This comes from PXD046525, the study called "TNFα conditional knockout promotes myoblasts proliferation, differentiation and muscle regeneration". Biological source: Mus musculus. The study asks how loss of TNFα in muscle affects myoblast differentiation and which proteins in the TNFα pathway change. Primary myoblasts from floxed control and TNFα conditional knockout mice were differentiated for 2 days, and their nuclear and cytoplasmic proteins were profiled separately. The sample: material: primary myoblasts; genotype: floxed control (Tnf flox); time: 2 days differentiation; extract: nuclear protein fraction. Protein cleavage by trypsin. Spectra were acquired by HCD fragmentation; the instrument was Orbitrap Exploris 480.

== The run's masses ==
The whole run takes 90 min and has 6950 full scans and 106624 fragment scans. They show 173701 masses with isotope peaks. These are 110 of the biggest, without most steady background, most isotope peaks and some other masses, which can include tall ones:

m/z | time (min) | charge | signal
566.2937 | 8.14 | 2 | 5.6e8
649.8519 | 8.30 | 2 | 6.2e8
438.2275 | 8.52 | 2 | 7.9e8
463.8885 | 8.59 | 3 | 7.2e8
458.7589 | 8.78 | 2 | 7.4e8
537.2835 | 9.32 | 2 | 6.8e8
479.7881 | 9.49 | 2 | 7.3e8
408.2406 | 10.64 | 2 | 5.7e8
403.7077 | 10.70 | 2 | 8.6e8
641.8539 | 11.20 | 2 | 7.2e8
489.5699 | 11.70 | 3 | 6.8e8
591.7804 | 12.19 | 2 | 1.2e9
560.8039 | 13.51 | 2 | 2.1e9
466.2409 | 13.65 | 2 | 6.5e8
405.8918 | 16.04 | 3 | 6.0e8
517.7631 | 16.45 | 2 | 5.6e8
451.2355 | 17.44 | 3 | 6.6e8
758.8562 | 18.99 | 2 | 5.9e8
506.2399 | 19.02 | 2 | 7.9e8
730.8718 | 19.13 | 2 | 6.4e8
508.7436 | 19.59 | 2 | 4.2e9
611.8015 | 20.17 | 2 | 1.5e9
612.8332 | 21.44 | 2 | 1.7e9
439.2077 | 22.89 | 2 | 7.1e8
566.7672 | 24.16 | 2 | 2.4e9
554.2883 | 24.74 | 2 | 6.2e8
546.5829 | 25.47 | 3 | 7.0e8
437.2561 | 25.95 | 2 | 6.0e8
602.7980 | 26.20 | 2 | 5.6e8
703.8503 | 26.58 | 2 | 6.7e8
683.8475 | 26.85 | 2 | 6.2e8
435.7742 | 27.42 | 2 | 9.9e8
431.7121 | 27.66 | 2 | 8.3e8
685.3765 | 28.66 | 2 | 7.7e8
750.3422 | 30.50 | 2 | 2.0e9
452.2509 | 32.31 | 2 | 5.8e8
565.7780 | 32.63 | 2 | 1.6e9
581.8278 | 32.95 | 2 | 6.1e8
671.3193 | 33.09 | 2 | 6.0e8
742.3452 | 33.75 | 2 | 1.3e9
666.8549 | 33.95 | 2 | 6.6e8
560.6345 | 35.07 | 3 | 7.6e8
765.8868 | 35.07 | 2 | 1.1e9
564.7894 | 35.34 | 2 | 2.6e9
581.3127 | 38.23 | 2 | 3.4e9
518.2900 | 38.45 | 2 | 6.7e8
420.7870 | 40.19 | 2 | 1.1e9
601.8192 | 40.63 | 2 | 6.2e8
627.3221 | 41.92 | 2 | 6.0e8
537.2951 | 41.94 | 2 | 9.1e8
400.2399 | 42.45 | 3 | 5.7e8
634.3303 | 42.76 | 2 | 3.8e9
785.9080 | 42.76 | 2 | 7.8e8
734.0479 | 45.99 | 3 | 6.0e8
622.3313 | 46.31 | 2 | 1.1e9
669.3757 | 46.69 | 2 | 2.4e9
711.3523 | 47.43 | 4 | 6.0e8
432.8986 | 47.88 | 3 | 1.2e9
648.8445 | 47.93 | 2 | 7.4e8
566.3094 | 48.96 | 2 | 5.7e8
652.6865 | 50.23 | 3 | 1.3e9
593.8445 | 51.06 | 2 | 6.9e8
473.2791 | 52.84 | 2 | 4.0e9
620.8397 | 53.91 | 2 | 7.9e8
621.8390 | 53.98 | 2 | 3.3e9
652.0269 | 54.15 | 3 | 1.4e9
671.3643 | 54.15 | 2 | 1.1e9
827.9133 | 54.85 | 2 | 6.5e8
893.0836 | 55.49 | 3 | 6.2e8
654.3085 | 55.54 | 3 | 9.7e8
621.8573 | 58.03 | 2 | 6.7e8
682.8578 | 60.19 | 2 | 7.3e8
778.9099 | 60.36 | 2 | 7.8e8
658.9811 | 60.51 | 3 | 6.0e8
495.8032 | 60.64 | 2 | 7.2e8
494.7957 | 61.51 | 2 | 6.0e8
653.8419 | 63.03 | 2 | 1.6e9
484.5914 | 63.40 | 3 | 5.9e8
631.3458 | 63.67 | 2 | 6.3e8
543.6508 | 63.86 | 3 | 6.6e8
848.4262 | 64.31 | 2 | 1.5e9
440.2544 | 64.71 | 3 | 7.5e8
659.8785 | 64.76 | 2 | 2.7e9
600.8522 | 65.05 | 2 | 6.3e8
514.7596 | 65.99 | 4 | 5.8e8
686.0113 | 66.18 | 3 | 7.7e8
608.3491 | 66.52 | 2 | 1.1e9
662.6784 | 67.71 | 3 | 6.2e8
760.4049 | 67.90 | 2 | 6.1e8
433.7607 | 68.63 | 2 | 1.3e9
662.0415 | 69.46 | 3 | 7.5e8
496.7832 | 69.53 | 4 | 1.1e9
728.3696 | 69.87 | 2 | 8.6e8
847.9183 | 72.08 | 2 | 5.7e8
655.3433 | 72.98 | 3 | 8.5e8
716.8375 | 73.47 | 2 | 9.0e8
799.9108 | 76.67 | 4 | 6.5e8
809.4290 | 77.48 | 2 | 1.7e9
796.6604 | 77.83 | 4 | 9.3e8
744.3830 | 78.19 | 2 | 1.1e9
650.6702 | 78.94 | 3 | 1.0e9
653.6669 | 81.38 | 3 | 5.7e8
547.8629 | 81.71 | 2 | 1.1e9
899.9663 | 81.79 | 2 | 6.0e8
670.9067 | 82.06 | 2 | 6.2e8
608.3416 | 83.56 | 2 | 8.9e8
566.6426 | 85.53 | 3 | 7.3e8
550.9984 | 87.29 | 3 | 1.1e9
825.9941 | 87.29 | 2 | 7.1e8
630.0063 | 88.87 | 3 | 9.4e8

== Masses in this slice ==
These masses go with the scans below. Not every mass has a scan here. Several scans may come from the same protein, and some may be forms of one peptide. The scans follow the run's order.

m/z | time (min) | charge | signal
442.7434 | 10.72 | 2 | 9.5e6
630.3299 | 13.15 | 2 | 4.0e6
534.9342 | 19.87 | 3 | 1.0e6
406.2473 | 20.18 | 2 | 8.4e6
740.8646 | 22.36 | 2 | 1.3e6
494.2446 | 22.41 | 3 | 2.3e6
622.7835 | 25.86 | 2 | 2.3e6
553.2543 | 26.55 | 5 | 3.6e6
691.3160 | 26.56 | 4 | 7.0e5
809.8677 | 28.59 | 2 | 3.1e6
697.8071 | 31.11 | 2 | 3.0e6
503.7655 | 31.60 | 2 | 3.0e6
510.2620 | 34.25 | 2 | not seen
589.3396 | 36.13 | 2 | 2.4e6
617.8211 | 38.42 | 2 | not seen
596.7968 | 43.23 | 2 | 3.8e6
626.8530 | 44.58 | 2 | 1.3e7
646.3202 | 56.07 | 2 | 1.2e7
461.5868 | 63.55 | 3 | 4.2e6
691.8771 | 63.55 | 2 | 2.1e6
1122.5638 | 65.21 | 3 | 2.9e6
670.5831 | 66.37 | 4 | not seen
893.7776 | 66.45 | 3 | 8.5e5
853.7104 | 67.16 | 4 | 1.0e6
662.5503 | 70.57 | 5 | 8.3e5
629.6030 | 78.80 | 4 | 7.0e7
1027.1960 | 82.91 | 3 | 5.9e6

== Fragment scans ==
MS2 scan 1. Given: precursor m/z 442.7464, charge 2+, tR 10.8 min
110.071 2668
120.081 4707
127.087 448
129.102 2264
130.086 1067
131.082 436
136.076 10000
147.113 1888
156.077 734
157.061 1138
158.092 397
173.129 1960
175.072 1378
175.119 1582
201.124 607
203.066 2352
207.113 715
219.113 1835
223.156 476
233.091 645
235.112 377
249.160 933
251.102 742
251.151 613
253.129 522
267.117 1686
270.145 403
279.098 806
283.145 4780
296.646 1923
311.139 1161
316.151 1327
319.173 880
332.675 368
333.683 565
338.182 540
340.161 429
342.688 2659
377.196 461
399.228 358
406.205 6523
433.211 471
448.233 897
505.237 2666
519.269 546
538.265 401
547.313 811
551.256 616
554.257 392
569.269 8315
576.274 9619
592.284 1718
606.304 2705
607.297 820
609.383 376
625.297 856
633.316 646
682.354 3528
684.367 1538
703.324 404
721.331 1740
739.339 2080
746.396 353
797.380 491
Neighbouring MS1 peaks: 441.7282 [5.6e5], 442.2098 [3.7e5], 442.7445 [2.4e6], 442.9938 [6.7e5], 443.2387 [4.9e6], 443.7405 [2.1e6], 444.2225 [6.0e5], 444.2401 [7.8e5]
Matches:
#1 SLHTDALK | 0.90
Protein: Inactive tyrosine-protein kinase PEAK1 (Peak1, Q69Z38)
Assigned peaks: 110.071 H immonium, 129.102 y1-H2O, 130.086 y1-NH3, 147.113 y1, 173.129 a2, 201.124 b2, 333.683 y6-H2O²⁺, 338.182 b3, 342.688 y6²⁺, 399.228 y7²⁺, 547.313 y5, 554.257 b5, 625.297 b6, 684.367 y6

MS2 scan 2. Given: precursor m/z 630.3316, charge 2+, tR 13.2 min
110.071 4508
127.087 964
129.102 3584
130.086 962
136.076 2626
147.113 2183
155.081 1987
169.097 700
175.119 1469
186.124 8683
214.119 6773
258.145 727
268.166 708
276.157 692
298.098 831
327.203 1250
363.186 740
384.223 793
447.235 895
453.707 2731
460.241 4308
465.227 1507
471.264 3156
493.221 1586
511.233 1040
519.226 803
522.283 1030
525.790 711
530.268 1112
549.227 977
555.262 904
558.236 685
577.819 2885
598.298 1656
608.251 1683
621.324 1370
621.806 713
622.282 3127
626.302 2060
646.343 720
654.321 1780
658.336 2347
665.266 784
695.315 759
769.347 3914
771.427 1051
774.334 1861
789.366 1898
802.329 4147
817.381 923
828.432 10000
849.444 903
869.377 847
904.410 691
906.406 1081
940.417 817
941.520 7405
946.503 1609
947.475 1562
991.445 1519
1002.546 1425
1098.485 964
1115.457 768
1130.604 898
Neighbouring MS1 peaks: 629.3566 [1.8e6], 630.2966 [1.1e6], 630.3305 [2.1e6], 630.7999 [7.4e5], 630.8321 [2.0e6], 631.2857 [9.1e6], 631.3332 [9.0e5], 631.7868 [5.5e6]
Matches: no reliable match

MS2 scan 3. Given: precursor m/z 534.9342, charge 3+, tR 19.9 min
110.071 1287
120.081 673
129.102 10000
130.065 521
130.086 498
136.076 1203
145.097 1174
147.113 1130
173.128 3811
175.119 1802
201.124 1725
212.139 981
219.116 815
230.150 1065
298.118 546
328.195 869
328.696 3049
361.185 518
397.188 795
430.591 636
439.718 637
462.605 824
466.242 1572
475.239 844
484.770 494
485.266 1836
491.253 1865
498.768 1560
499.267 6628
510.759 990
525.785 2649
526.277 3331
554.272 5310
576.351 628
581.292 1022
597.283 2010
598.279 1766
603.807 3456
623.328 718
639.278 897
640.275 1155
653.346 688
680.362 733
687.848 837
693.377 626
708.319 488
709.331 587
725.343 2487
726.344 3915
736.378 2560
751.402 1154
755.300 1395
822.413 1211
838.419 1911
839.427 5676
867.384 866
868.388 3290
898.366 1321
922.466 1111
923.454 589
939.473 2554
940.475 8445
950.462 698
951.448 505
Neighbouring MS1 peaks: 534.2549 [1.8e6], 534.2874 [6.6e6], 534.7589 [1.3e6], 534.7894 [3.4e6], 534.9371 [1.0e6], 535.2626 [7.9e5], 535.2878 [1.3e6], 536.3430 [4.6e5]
Matches: no reliable match
A peptide near this m/z would explain some peaks: KTIQMGSFR [z=2] - 175.119 y1, 230.150 b2, 466.242 y4, 597.283 y5, 725.343 y6, 838.419 y7, 939.473 y8

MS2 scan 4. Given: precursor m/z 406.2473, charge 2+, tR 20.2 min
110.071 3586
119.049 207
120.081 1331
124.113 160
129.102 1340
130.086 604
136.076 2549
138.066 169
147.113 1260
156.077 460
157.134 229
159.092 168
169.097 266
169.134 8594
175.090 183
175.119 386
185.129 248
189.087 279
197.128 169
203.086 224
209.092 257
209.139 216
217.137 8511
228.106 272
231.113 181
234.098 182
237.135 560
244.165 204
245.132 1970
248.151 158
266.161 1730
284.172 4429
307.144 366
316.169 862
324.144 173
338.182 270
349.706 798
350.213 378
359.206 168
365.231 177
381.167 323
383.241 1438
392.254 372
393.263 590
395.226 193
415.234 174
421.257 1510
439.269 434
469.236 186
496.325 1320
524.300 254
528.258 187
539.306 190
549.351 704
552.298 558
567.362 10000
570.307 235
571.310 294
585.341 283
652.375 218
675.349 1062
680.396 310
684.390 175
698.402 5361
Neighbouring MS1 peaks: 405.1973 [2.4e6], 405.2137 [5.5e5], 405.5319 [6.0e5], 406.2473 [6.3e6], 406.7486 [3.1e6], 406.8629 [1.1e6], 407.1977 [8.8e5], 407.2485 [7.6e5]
Matches:
#1 LMALVHK | 0.99
Protein: Xaa-Pro aminopeptidase 3 (Xpnpep3, B7ZMP1)
Assigned peaks: 110.071 H immonium, 129.102 y1-H2O, 130.086 y1-NH3, 147.113 y1, 157.134 internal-AL-CO, 175.090 internal-MA-CO, 185.129 internal-AL, 203.086 internal-MA, 209.139 internal-VH-CO, 217.137 a2, 237.135 internal-VH, 245.132 b2, 266.161 y2-H2O, 284.172 y2, 316.169 b3, 349.706 y6²⁺, 365.231 y3-H2O, 383.241 y3, 415.234 internal-MALV, 421.257 internal-ALVH, 496.325 y4, 567.362 y5, 698.402 y6

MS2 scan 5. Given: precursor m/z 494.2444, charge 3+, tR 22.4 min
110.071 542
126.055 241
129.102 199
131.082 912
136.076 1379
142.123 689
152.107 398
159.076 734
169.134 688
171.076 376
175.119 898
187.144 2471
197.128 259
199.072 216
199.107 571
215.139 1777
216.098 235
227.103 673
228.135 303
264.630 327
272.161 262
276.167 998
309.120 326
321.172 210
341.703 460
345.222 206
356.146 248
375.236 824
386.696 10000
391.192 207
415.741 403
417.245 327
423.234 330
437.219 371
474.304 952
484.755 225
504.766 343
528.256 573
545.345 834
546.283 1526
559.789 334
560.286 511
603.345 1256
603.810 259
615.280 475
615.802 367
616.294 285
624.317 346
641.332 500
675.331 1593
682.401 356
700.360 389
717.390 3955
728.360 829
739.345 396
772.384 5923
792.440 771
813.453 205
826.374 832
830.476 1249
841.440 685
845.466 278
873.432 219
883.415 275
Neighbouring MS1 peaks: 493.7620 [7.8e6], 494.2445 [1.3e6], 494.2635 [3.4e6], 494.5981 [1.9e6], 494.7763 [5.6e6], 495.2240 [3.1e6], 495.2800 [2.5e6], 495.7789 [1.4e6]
Matches:
#1 ESQQYYHSLAVR | 0.90
Protein: Inactive tyrosine-protein kinase PEAK1 (Peak1, Q69Z38)
Assigned peaks: 110.071 H immonium, 136.076 Y immonium, 175.119 y1, 199.072 b2-H2O, 341.703 y6²⁺, 345.222 y3, 423.234 y7²⁺, 504.766 y8²⁺, 545.345 y5, 559.789 y9-H2O²⁺, 560.286 y9-NH3²⁺, 624.317 y10-NH3²⁺, 682.401 y6, 845.466 y7
Another precursor seems to contribute: SAINEVVTR [z=2] - 159.076 b2, 272.161 b3, 276.167 y2, 375.236 y3, 474.304 y4, 603.345 y5, 717.390 y6, 830.476 y7

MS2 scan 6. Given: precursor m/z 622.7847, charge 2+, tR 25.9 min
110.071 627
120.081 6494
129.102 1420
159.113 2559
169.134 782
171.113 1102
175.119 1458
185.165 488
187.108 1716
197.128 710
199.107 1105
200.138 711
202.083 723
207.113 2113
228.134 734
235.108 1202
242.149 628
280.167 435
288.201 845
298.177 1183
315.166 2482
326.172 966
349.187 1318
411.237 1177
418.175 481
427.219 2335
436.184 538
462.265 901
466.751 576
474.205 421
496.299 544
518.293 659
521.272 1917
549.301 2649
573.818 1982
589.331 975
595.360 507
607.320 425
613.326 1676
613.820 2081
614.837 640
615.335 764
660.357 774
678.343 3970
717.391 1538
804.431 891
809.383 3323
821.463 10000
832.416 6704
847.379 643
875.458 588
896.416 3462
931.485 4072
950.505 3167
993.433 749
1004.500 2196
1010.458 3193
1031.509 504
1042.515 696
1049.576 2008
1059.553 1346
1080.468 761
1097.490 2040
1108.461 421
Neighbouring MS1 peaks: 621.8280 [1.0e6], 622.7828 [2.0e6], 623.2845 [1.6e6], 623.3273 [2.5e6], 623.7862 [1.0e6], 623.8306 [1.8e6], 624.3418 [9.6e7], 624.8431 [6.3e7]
Matches:
#1 FSNSMESLSSR | 0.99
Protein: Inactive tyrosine-protein kinase PEAK1 (Peak1, Q69Z38)
Assigned peaks: 120.081 F immonium, 175.119 y1, 207.113 a2, 235.108 b2, 349.187 y3, 418.175 b4-H2O, 436.184 b4, 462.265 y4, 549.301 y5, 678.343 y6, 809.383 y7, 896.416 y8, 993.433 y9-NH3, 1010.458 y9, 1080.468 y10-NH3, 1097.490 y10

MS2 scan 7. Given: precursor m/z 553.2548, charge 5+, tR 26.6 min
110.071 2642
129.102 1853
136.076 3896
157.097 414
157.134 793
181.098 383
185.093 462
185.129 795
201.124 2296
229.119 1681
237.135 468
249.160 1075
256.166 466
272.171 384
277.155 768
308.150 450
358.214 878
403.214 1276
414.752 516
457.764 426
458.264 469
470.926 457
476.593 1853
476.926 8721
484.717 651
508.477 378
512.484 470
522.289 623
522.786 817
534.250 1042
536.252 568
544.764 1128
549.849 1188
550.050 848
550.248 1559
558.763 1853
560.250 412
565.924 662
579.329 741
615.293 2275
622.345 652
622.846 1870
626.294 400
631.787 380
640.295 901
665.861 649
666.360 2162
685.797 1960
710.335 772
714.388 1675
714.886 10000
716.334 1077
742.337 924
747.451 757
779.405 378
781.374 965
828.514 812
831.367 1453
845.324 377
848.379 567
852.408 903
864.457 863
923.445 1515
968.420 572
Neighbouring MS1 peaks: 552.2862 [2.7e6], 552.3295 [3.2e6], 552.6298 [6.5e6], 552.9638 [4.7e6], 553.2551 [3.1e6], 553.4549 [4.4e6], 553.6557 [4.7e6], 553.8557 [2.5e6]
Matches:
#1 KYC[+57.0215]PHHVGHYLGMDVHDTPDMPR | 0.90
Protein: Xaa-Pro aminopeptidase 3 (Xpnpep3, B7ZMP1)
Assigned peaks: 110.071 H immonium, 136.076 Y immonium, 272.171 y2, 308.150 y5²⁺, 403.214 y3, 484.717 y8²⁺, 534.250 y9²⁺, 549.849 precursor-NH3⁵⁺, 550.050 precursor-NH3⁵⁺+i, 550.248 b9-NH3²⁺, 558.763 b9²⁺, 565.924 b14³⁺, 615.293 y5, 631.787 b10-NH3²⁺, 640.295 b10²⁺, 685.797 y12²⁺, 716.334 y6, 742.337 y13²⁺, 831.367 y7, 848.379 b14²⁺, 968.420 y8

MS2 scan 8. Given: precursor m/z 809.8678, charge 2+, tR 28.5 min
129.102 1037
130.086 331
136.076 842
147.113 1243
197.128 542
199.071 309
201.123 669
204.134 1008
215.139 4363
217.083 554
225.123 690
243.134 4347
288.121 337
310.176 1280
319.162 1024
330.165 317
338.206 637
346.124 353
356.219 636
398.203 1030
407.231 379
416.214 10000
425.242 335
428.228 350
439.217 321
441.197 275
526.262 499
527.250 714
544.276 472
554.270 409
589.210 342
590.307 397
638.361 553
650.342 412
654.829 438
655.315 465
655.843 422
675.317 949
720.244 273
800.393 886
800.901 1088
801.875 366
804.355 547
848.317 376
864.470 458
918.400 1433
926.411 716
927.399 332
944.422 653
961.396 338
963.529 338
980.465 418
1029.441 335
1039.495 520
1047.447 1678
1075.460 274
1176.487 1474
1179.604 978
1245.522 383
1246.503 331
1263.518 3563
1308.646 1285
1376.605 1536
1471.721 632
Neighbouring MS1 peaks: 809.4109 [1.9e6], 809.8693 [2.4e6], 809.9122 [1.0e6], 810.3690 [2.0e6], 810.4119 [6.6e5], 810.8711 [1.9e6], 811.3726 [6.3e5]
Matches:
#1 EILSEENEMQPN[+0.9840]GK | 0.99
Protein: Long-chain-fatty-acid--CoA ligase 4 (Acsl4, Q9QUJ7)
Assigned peaks: 129.102 y1-H2O, 130.086 y1-NH3, 147.113 y1, 199.071 internal-SE-H2O, 201.123 internal-LS, 204.134 y2, 215.139 a2, 217.083 internal-SE, 225.123 b2-H2O, 243.134 b2, 319.162 y3, 330.165 internal-LSE, 338.206 b3-H2O, 346.124 internal-SEE, 356.219 b3, 398.203 y4-H2O, 416.214 y4, 425.242 b4-H2O, 527.250 y5-NH3, 544.276 y5, 675.317 y6, 804.355 y7, 918.400 y8, 926.411 b8-H2O, 927.399 b8-NH3, 944.422 b8, 1029.441 y9-H2O, 1047.447 y9, 1075.460 b9, 1176.487 y10, 1263.518 y11, 1376.605 y12

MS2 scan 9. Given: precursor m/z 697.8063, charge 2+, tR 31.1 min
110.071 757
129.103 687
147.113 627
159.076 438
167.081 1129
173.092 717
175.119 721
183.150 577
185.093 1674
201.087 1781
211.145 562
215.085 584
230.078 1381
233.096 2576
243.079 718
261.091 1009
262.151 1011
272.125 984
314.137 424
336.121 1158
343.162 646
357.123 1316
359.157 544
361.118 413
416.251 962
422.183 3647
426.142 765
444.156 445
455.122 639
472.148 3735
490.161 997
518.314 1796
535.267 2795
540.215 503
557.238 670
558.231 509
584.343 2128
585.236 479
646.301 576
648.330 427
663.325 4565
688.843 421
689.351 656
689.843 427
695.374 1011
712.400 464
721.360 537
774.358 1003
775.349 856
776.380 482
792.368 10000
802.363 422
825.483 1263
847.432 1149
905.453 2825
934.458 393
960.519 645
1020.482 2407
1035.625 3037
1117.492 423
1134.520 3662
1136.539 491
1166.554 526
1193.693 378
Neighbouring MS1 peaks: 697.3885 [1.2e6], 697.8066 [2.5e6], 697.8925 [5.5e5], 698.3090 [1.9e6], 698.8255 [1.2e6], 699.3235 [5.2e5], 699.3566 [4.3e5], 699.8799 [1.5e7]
Matches:
#1 EMNDIEQIC[+57.0215]SR | 0.99
Protein: Xaa-Pro aminopeptidase 3 (Xpnpep3, B7ZMP1)
Assigned peaks: 175.119 y1, 230.078 internal-ND, 233.096 a2, 243.079 b2-H2O, 261.091 b2, 262.151 y2, 343.162 internal-NDI, 357.123 b3-H2O, 361.118 internal-MND, 422.183 y3, 472.148 b4-H2O, 490.161 b4, 535.267 y4, 585.236 b5-H2O, 646.301 y5-NH3, 663.325 y5, 774.358 y6-H2O, 775.349 y6-NH3, 792.368 y6, 905.453 y7, 1020.482 y8, 1117.492 y9-NH3, 1134.520 y9
Another precursor seems to contribute: AEASPIIQPAPATK [z=2] - 147.113 y1, 201.087 b2, 272.125 b3, 359.157 b4, 416.251 y4, 584.343 y6, 712.400 y7, 825.483 y8, 1035.625 y10, 1193.693 y12

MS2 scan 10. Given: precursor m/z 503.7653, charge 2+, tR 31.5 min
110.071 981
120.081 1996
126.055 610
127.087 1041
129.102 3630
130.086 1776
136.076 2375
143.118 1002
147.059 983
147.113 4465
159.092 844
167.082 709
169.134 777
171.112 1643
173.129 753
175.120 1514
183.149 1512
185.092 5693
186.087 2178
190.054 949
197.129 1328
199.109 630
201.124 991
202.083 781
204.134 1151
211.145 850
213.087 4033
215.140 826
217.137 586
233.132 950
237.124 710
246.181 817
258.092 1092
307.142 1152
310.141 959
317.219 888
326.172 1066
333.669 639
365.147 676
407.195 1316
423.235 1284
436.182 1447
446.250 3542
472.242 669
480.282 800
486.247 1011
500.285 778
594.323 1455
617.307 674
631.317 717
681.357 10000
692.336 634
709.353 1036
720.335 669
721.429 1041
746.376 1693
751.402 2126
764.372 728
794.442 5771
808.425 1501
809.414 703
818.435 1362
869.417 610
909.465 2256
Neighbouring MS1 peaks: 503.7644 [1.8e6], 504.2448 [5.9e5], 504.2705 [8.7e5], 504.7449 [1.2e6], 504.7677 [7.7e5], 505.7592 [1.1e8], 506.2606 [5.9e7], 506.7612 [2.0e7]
Matches:
#1 DPLSNYAVK | 0.99
Protein: Inactive tyrosine-protein kinase PEAK1 (Peak1, Q69Z38)
Assigned peaks: 129.102 y1-H2O, 130.086 y1-NH3, 136.076 Y immonium, 143.118 internal-AV-CO, 147.113 y1, 171.112 internal-AV, 173.129 internal-LS-CO, 183.149 internal-PL-CO, 185.092 a2, 201.124 internal-LS, 202.083 internal-SN, 211.145 internal-PL, 213.087 b2, 246.181 y2, 317.219 y3, 326.172 b3, 365.147 internal-SNY, 436.182 internal-SNYA, 446.250 y8²⁺, 480.282 y4, 594.323 y5, 681.357 y6, 794.442 y7

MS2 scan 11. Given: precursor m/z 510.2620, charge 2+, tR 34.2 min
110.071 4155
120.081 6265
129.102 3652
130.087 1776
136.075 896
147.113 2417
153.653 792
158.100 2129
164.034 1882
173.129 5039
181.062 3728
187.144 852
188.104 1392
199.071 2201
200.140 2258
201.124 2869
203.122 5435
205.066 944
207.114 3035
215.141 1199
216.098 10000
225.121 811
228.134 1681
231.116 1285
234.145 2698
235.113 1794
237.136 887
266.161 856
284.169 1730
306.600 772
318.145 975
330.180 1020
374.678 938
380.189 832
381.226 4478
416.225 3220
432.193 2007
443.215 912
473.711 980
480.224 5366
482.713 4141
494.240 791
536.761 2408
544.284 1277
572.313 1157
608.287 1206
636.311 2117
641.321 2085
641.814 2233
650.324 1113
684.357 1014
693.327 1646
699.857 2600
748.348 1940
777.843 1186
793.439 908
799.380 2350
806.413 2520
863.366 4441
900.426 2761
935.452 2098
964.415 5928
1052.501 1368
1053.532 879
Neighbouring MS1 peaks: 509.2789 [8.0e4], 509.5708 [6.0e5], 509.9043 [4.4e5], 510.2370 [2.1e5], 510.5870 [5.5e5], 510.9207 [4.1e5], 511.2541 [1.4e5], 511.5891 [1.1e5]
Matches: none found

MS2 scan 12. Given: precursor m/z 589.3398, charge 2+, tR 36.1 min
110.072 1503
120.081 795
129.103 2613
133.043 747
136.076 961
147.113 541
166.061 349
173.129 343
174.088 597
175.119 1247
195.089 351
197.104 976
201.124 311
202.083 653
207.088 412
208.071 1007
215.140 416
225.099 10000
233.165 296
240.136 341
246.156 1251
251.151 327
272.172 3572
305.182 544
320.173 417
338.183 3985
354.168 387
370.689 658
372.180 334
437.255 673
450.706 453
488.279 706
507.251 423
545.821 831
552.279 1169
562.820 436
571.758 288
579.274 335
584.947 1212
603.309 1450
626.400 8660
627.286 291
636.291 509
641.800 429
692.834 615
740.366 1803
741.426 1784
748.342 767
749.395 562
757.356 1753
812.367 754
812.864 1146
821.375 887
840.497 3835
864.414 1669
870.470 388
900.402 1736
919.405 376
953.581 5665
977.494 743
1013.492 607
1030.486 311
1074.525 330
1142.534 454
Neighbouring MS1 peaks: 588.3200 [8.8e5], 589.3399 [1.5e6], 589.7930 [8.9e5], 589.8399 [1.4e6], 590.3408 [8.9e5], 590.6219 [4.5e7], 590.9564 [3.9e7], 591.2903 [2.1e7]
Matches:
#1 SHLVDPQILR | 0.99
Protein: Inactive tyrosine-protein kinase PEAK1 (Peak1, Q69Z38)
Assigned peaks: 110.072 H immonium, 175.119 y1, 197.104 a2, 207.088 b2-H2O, 225.099 b2, 251.151 internal-HL, 320.173 b3-H2O, 338.183 b3, 437.255 b4, 545.821 y9²⁺, 552.279 b5, 626.400 y5, 741.426 y6, 840.497 y7, 953.581 y8

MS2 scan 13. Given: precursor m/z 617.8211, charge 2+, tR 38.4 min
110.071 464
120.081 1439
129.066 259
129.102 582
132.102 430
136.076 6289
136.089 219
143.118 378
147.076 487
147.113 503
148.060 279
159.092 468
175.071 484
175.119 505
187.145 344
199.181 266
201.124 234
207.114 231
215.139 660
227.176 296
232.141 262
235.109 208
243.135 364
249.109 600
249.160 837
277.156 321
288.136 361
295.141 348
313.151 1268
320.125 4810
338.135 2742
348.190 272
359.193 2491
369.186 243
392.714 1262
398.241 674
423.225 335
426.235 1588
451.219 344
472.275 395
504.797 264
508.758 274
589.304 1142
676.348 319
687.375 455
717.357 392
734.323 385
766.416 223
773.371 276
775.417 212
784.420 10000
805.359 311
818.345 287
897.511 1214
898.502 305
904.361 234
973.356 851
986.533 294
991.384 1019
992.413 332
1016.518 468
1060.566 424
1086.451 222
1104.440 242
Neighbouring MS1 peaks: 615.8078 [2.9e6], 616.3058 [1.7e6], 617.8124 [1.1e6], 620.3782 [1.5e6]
Matches:
#1 SSYLPSQIPDK | 0.99
Protein: Inactive tyrosine-protein kinase PEAK1 (Peak1, Q69Z38)
Assigned peaks: 129.102 y1-H2O, 136.076 Y immonium, 147.076 a2, 147.113 y1, 175.071 b2, 249.160 internal-YL-CO, 277.156 internal-YL, 295.141 internal-PSQ-H2O, 313.151 internal-PSQ, 320.125 b3-H2O, 338.135 b3, 359.193 y3, 392.714 y7²⁺, 423.225 a4, 426.235 internal-LPSQ, 451.219 b4, 472.275 y4, 687.375 y6, 766.416 y7-H2O, 784.420 y7, 897.511 y8, 1060.566 y9

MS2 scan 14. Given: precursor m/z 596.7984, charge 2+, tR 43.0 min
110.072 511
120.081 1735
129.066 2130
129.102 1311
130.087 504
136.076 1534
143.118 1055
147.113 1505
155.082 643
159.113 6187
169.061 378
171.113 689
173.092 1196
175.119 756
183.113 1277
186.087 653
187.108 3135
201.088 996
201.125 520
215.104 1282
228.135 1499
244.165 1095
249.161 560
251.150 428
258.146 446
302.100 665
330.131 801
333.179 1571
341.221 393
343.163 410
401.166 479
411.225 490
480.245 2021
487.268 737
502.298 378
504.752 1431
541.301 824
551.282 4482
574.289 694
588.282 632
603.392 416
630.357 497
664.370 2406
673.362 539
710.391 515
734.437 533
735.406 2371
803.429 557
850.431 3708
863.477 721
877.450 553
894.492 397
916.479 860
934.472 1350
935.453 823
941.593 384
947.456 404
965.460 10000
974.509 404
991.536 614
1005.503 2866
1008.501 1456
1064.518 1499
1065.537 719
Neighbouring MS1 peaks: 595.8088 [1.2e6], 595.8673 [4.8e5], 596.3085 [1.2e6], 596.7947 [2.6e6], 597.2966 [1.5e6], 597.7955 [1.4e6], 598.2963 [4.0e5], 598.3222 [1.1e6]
Matches:
#1 GAVDDAIAFGEK | 0.99
Protein: Inactive tyrosine-protein kinase PEAK1 (Peak1, Q69Z38)
Assigned peaks: 120.081 F immonium, 129.066 b2, 129.102 y1-H2O, 130.087 y1-NH3, 143.118 internal-AV-CO, 147.113 y1, 171.113 internal-AV, 187.108 internal-VD-CO, 215.104 internal-VD, 228.135 b3, 258.146 y2-H2O, 302.100 internal-DDA, 330.131 internal-VDD, 333.179 y3, 343.163 b4, 401.166 internal-AVDD, 480.245 y4, 551.282 y5, 588.282 precursor-NH3²⁺, 664.370 y6, 735.406 y7, 850.431 y8, 947.456 y9-H2O, 965.460 y9, 1064.518 y10

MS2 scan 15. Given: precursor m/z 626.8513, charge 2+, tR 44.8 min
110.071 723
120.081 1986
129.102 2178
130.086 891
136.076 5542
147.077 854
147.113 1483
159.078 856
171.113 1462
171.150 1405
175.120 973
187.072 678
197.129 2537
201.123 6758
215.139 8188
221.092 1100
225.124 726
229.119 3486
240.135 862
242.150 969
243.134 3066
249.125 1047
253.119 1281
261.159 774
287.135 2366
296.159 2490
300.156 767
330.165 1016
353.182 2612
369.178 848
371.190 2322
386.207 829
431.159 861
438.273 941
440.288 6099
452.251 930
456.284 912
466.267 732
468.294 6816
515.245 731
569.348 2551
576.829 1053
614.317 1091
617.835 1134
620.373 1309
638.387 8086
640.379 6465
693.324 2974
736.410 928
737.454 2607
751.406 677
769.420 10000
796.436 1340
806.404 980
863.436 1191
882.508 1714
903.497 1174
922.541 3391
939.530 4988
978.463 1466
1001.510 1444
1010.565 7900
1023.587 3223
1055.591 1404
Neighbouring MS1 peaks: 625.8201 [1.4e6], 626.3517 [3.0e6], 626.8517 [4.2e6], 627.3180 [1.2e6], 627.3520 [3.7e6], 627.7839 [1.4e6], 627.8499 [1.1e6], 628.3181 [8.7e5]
Matches:
#1 EIAGLEATPPVR | 0.99
Protein: Inactive tyrosine-protein kinase PEAK1 (Peak1, Q69Z38)
Assigned peaks: 171.113 internal-GL, 175.120 y1, 197.129 internal-PV, 215.139 a2, 225.124 b2-H2O, 242.150 internal-IAG, 243.134 b2, 296.159 b3-H2O, 300.156 internal-GLE, 353.182 b4-H2O, 371.190 b4, 466.267 b5-H2O, 468.294 y4, 569.348 y5, 640.379 y6, 751.406 y7-H2O, 769.420 y7, 882.508 y8, 939.530 y9, 1010.565 y10

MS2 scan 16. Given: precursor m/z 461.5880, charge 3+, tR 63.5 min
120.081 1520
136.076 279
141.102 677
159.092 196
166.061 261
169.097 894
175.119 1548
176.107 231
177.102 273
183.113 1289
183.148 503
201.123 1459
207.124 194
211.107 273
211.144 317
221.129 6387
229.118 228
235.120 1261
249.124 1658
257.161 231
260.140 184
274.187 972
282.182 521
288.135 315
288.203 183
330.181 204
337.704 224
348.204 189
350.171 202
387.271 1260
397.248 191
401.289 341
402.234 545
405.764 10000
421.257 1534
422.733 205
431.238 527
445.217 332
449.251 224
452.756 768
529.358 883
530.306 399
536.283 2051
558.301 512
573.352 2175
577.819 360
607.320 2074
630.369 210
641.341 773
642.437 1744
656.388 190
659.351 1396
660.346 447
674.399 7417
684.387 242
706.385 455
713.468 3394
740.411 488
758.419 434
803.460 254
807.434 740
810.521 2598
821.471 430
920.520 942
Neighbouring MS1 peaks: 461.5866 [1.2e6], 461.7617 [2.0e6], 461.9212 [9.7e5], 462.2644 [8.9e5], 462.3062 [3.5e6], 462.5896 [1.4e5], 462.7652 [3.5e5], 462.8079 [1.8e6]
Matches:
#1 EVPHLTVADFVR | 0.99
Protein: Inactive tyrosine-protein kinase PEAK1 (Peak1, Q69Z38)
Assigned peaks: 120.081 F immonium, 175.119 y1, 201.123 a2, 211.107 b2-H2O, 229.118 b2, 257.161 y2-NH3, 274.187 y2, 330.181 b6-H2O²⁺, 348.204 internal-PHL, 421.257 y3, 445.217 b4-H2O, 449.251 internal-PHLT, 536.283 y4, 558.301 b5-H2O, 577.819 y10²⁺, 607.320 y5, 659.351 b6-H2O, 706.385 y6, 758.419 b7-H2O, 807.434 y7, 920.520 y8
Another precursor seems to contribute: TFTWLVR [z=2] - 249.124 b2, 350.171 b3, 387.271 y3, 573.352 y4, 674.399 y5, 821.471 y6

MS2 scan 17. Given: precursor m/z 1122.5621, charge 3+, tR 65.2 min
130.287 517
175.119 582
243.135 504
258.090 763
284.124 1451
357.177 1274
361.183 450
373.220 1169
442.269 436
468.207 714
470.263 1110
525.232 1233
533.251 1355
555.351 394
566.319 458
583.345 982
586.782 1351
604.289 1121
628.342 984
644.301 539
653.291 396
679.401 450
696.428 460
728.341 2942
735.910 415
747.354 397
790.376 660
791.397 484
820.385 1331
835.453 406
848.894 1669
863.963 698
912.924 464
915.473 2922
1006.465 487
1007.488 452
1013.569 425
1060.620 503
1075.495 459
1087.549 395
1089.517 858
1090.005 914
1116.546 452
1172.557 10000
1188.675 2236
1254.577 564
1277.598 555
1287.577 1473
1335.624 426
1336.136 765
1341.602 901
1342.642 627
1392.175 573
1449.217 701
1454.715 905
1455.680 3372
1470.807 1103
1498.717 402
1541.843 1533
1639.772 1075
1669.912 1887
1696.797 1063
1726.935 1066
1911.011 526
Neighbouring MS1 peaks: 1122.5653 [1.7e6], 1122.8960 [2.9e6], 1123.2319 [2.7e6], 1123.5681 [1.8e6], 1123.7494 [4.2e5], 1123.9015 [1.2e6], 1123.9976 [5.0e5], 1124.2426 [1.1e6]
Matches:
#1 LENLLLVQHQPGGAAQGPSPADPC[+57.0215]PTLAC[+57.0215]PTR | 0.99
Protein: Inactive tyrosine-protein kinase PEAK1 (Peak1, Q69Z38)
Assigned peaks: 175.119 y1, 243.135 b2, 258.090 internal-PC[+57.0215], 284.124 internal-PAD, 357.177 b3, 373.220 y3, 442.269 a4, 468.207 internal-PSPAD, 470.263 b4, 533.251 y4, 555.351 a5, 566.319 b5-NH3, 583.345 b5, 586.782 y10²⁺, 604.289 y5, 644.301 y11²⁺, 679.401 b6-NH3, 696.428 b6, 728.341 y13²⁺, 735.910 b14²⁺, 820.385 y15²⁺, 835.453 b16²⁺, 848.894 y16²⁺, 863.963 b17²⁺, 912.924 y17²⁺, 915.473 y8, 1060.620 b9, 1075.495 y9, 1089.517 y22²⁺, 1172.557 y10, 1188.675 b10, 1277.598 y25-NH3²⁺, 1287.577 y11, 1335.624 y26²⁺, 1336.136 y26²⁺+i, 1341.602 y12-NH3, 1392.175 y27²⁺, 1455.680 y13, 1470.807 b14, 1541.843 b15, 1639.772 y15, 1669.912 b16, 1696.797 y16, 1726.935 b17, 1911.011 b19

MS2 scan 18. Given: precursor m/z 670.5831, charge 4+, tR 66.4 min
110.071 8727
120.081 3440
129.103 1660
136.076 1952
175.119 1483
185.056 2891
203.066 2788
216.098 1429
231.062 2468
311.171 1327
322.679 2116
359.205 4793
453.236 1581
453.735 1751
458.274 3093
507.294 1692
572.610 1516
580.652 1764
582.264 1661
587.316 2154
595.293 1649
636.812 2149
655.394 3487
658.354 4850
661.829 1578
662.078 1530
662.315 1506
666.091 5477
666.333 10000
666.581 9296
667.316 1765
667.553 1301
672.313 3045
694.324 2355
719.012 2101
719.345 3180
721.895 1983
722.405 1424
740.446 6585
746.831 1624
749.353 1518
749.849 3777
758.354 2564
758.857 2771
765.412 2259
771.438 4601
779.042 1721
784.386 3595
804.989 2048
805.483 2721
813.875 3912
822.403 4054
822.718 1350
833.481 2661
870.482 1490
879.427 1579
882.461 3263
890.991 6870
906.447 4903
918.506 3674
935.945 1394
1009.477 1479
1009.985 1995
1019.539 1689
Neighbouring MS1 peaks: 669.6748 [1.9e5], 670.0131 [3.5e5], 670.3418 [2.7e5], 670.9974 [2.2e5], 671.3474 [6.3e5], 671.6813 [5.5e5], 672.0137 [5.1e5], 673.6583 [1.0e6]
Matches:
#1 QSLPVHFNIQQDC[+57.0215]GHFLAEVPSR | 0.99
Protein: Inactive tyrosine-protein kinase PEAK1 (Peak1, Q69Z38)
Assigned peaks: 110.071 H immonium, 120.081 F immonium, 175.119 y1, 216.098 b2, 311.171 b3-H2O, 322.679 b6-H2O²⁺, 359.205 y3, 453.236 b8-H2O²⁺, 453.735 b8-H2O²⁺+i, 458.274 y4, 507.294 b5-H2O, 587.316 y5, 636.812 y11²⁺, 658.354 y6, 666.333 precursor-NH3⁴⁺, 666.581 precursor-NH3⁴⁺+i, 694.324 y12²⁺, 719.012 y18³⁺, 719.345 y18³⁺+i, 749.353 y13-H2O²⁺, 749.849 y13-NH3²⁺, 758.354 y13²⁺, 758.857 y13²⁺+i, 771.438 y7, 784.386 y20³⁺, 813.875 y14-NH3²⁺, 906.447 b8-NH3, 918.506 y8, 935.945 y16²⁺, 1009.477 y17²⁺, 1009.985 y17²⁺+i, 1019.539 b9-NH3

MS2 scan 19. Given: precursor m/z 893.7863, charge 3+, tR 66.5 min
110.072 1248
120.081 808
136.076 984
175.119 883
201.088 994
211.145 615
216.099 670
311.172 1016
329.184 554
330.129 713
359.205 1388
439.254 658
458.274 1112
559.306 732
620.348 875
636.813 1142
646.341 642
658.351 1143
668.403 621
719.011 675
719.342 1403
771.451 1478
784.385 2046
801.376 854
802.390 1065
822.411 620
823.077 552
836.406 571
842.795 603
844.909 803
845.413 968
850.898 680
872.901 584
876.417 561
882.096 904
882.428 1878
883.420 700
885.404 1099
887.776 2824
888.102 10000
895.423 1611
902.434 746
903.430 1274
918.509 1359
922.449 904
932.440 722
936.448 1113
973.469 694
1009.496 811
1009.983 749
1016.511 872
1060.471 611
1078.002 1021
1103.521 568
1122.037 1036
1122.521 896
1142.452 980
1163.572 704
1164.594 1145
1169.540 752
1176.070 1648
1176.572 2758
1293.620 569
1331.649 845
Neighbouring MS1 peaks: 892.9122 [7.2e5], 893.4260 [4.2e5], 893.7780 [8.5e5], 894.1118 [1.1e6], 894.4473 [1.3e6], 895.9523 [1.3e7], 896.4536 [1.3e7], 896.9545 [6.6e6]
The same neutral mass as scan 18, in a different charge state and at about the same time. Shared peaks include scan 18's y1, y3, y4, y6, y7, y8, y11²⁺ and y17²⁺.
Matches:
#1 QSLPVHFNIQQDC[+57.0215]GHFLAEVPSR | 0.90
Protein: Inactive tyrosine-protein kinase PEAK1 (Peak1, Q69Z38)
Assigned peaks: 110.072 H immonium, 120.081 F immonium, 175.119 y1, 201.088 internal-AE, 211.145 internal-LP, 216.099 b2, 311.172 b3-H2O, 329.184 b3, 359.205 y3, 458.274 y4, 636.813 y11²⁺, 658.351 y6, 771.451 y7, 784.385 b13²⁺, 872.901 b15-NH3²⁺, 887.776 precursor-H2O³⁺, 888.102 precursor-NH3³⁺, 918.509 y8, 1009.496 y17²⁺, 1078.002 y18²⁺, 1164.594 b10, 1176.070 y20²⁺, 1176.572 y20²⁺+i

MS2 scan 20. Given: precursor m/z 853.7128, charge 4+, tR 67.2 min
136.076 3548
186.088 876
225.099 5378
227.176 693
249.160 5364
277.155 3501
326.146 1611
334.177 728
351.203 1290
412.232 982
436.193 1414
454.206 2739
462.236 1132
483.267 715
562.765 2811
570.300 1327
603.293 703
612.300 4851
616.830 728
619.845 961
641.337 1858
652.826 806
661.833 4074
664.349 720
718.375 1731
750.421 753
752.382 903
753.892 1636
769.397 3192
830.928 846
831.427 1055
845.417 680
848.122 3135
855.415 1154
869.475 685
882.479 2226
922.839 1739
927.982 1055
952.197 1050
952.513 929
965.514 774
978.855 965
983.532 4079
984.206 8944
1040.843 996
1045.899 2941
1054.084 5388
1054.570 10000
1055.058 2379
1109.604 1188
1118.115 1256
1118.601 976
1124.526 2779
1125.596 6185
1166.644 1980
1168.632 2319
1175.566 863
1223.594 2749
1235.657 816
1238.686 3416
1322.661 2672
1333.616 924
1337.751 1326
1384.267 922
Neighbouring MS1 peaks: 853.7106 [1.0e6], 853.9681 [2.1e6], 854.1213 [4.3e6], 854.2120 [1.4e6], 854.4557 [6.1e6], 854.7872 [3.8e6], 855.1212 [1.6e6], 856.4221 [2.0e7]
Matches:
#1 YLGQPSPVTHPHLLRPGEVTPGLSQVEYALR | 0.90
Protein: Xaa-Pro aminopeptidase 3 (Xpnpep3, B7ZMP1)
Assigned peaks: 136.076 Y immonium, 249.160 a2, 277.155 b2, 334.177 b3, 462.236 b4, 616.830 y11²⁺, 750.421 y6, 922.839 y25³⁺, 927.982 y17-NH3²⁺, 965.514 y8, 984.206 y27³⁺, 1045.899 y29³⁺, 1109.604 y20-NH3²⁺, 1118.115 y20²⁺, 1118.601 y10-NH3, 1166.644 y21²⁺
Another precursor seems to contribute: SHTQPITTEEVVIAATLQASAHQK [z=3] - 225.099 b2, 326.146 b3, 412.232 y3, 454.206 b4, 483.267 y4, 570.300 y5, 641.337 y6, 769.397 y7, 882.479 y8, 983.532 y9, 1054.570 y10, 1124.526 b10, 1125.596 y11, 1223.594 b11, 1238.686 y12, 1322.661 b12, 1337.751 y13

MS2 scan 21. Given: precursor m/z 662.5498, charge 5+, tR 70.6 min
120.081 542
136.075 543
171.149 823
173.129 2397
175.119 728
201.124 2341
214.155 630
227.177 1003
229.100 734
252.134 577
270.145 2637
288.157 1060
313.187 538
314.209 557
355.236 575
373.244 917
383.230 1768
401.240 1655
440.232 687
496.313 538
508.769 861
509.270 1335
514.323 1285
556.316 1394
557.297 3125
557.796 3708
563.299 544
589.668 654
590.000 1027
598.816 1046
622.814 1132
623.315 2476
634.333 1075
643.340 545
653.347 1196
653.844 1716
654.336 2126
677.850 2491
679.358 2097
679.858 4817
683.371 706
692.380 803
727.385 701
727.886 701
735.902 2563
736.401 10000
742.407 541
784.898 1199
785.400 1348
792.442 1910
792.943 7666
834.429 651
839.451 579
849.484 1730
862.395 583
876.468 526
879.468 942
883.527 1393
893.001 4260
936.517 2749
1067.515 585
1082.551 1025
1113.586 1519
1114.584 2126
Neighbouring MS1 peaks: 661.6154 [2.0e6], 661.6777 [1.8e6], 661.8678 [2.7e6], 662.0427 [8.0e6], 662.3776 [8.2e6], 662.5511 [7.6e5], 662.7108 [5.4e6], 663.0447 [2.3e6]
Matches:
#1 VVNLEQPLC[+57.0215]KPYTVVDVSAAMASEHLGRPK | 0.90
Protein: Inactive tyrosine-protein kinase PEAK1 (Peak1, Q69Z38)
Assigned peaks: 136.075 Y immonium, 171.149 a2, 313.187 b3, 563.299 y10²⁺, 598.816 y11²⁺, 634.333 y12²⁺, 677.850 y13²⁺, 683.371 b6, 727.385 y14²⁺, 727.886 y14²⁺+i, 784.898 y15²⁺, 785.400 y15²⁺+i, 834.429 y16²⁺
Another precursor seems to contribute: LSSLIILMPHHVEPLER [z=3] - 175.119 y1, 201.124 b2, 288.157 b3, 401.240 b4, 514.323 b5, 643.340 y5, 742.407 y6, 879.468 y7, 1113.586 y9

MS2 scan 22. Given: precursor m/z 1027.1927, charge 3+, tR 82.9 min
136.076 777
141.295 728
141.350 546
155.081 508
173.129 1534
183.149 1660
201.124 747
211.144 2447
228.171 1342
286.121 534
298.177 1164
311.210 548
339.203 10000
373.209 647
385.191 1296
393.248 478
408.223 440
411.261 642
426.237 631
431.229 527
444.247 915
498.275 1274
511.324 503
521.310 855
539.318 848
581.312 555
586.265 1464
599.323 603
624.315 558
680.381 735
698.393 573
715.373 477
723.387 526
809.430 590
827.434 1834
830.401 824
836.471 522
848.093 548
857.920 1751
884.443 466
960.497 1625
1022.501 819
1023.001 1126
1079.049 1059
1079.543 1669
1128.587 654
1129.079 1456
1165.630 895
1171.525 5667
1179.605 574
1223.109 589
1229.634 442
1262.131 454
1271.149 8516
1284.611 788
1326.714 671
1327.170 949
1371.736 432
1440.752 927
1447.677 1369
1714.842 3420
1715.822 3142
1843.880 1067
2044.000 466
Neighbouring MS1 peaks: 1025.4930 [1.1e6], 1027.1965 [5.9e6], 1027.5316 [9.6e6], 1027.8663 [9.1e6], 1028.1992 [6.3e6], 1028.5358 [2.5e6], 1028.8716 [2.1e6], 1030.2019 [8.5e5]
Matches:
#1 SLPLQPGMVITVEPGIYIPEDDRDAPEK | 0.99
Protein: Xaa-Pro aminopeptidase 3 (Xpnpep3, B7ZMP1)
Assigned peaks: 136.076 Y immonium, 155.081 internal-PG, 173.129 a2, 183.149 internal-LP-CO, 201.124 b2, 211.144 internal-LP, 286.121 internal-PGM, 298.177 b3, 339.203 internal-PLQ, 373.209 y3, 385.191 internal-PGMV, 393.248 b4-H2O, 411.261 b4, 426.237 y4-H2O, 431.229 internal-PGIY, 444.247 y4, 498.275 internal-PGMVI, 511.324 a5, 521.310 b5-H2O, 539.318 b5, 586.265 y10²⁺, 599.323 internal-PGMVIT, 624.315 internal-PLQPGM, 715.373 y6, 830.401 y7, 857.920 y15²⁺, 960.497 y26³⁺, 1022.501 y18²⁺, 1023.001 y18²⁺+i, 1079.049 y19²⁺, 1079.543 y19²⁺+i, 1128.587 y20²⁺, 1171.525 y10, 1262.131 y23-H2O²⁺, 1271.149 y23²⁺, 1284.611 y11, 1447.677 y12, 1714.842 y15, 1843.880 y16, 2044.000 y18

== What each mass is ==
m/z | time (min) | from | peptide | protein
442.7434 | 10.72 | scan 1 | SLHTDALK | Peak1
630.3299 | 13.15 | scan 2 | unknown | -
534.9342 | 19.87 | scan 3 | unknown | -
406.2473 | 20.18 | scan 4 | LMALVHK | Xpnpep3
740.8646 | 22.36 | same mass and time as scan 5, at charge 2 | ESQQYYHSLAVR | Peak1
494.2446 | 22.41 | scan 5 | ESQQYYHSLAVR | Peak1
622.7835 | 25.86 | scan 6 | FSNSMESLSSR | Peak1
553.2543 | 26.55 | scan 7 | KYC[+57.0215]PHHVGHYLGMDVHDTPDMPR | Xpnpep3
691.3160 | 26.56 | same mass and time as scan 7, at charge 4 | KYC[+57.0215]PHHVGHYLGMDVHDTPDMPR | Xpnpep3
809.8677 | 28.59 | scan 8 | EILSEENEMQPN[+0.9840]GK | Acsl4
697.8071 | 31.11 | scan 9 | EMNDIEQIC[+57.0215]SR | Xpnpep3
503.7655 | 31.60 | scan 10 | DPLSNYAVK | Peak1
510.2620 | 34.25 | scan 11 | unknown | -
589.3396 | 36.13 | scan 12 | SHLVDPQILR | Peak1
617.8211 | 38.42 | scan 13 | SSYLPSQIPDK | Peak1
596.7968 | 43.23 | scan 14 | GAVDDAIAFGEK | Peak1
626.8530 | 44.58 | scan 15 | EIAGLEATPPVR | Peak1
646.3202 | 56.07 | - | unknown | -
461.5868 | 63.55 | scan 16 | EVPHLTVADFVR | Peak1
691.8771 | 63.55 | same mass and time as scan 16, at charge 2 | EVPHLTVADFVR | Peak1
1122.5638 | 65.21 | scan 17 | LENLLLVQHQPGGAAQGPSPADPC[+57.0215]PTLAC[+57.0215]PTR | Peak1
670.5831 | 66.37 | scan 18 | QSLPVHFNIQQDC[+57.0215]GHFLAEVPSR | Peak1
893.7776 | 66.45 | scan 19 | QSLPVHFNIQQDC[+57.0215]GHFLAEVPSR | Peak1
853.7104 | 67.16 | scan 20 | YLGQPSPVTHPHLLRPGEVTPGLSQVEYALR | Xpnpep3
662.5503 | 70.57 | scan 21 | VVNLEQPLC[+57.0215]KPYTVVDVSAAMASEHLGRPK | Peak1
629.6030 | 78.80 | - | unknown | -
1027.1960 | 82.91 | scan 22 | SLPLQPGMVITVEPGIYIPEDDRDAPEK | Xpnpep3

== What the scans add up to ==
- Scans 1, 5, 6, 10, 12, 13, 14, 15, 16, 17, 18, 19 and 21: 12 peptides of Inactive tyrosine-protein kinase PEAK1 (Peak1, Q69Z38). These scans cover residues 156-167, 465-494, 1026-1036, 1118-1129, 1236-1246, 1281-1288, 1340-1348, 1356-1390, 1454-1465, 1508-1539 and 1552-1561 of its 1735 residues.
- Scans 4, 7, 9, 20 and 22: 5 peptides of Xaa-Pro aminopeptidase 3 (Xpnpep3, B7ZMP1). These scans cover residues 45-75, 79-85, 415-465 and 494-504 of its 506 residues.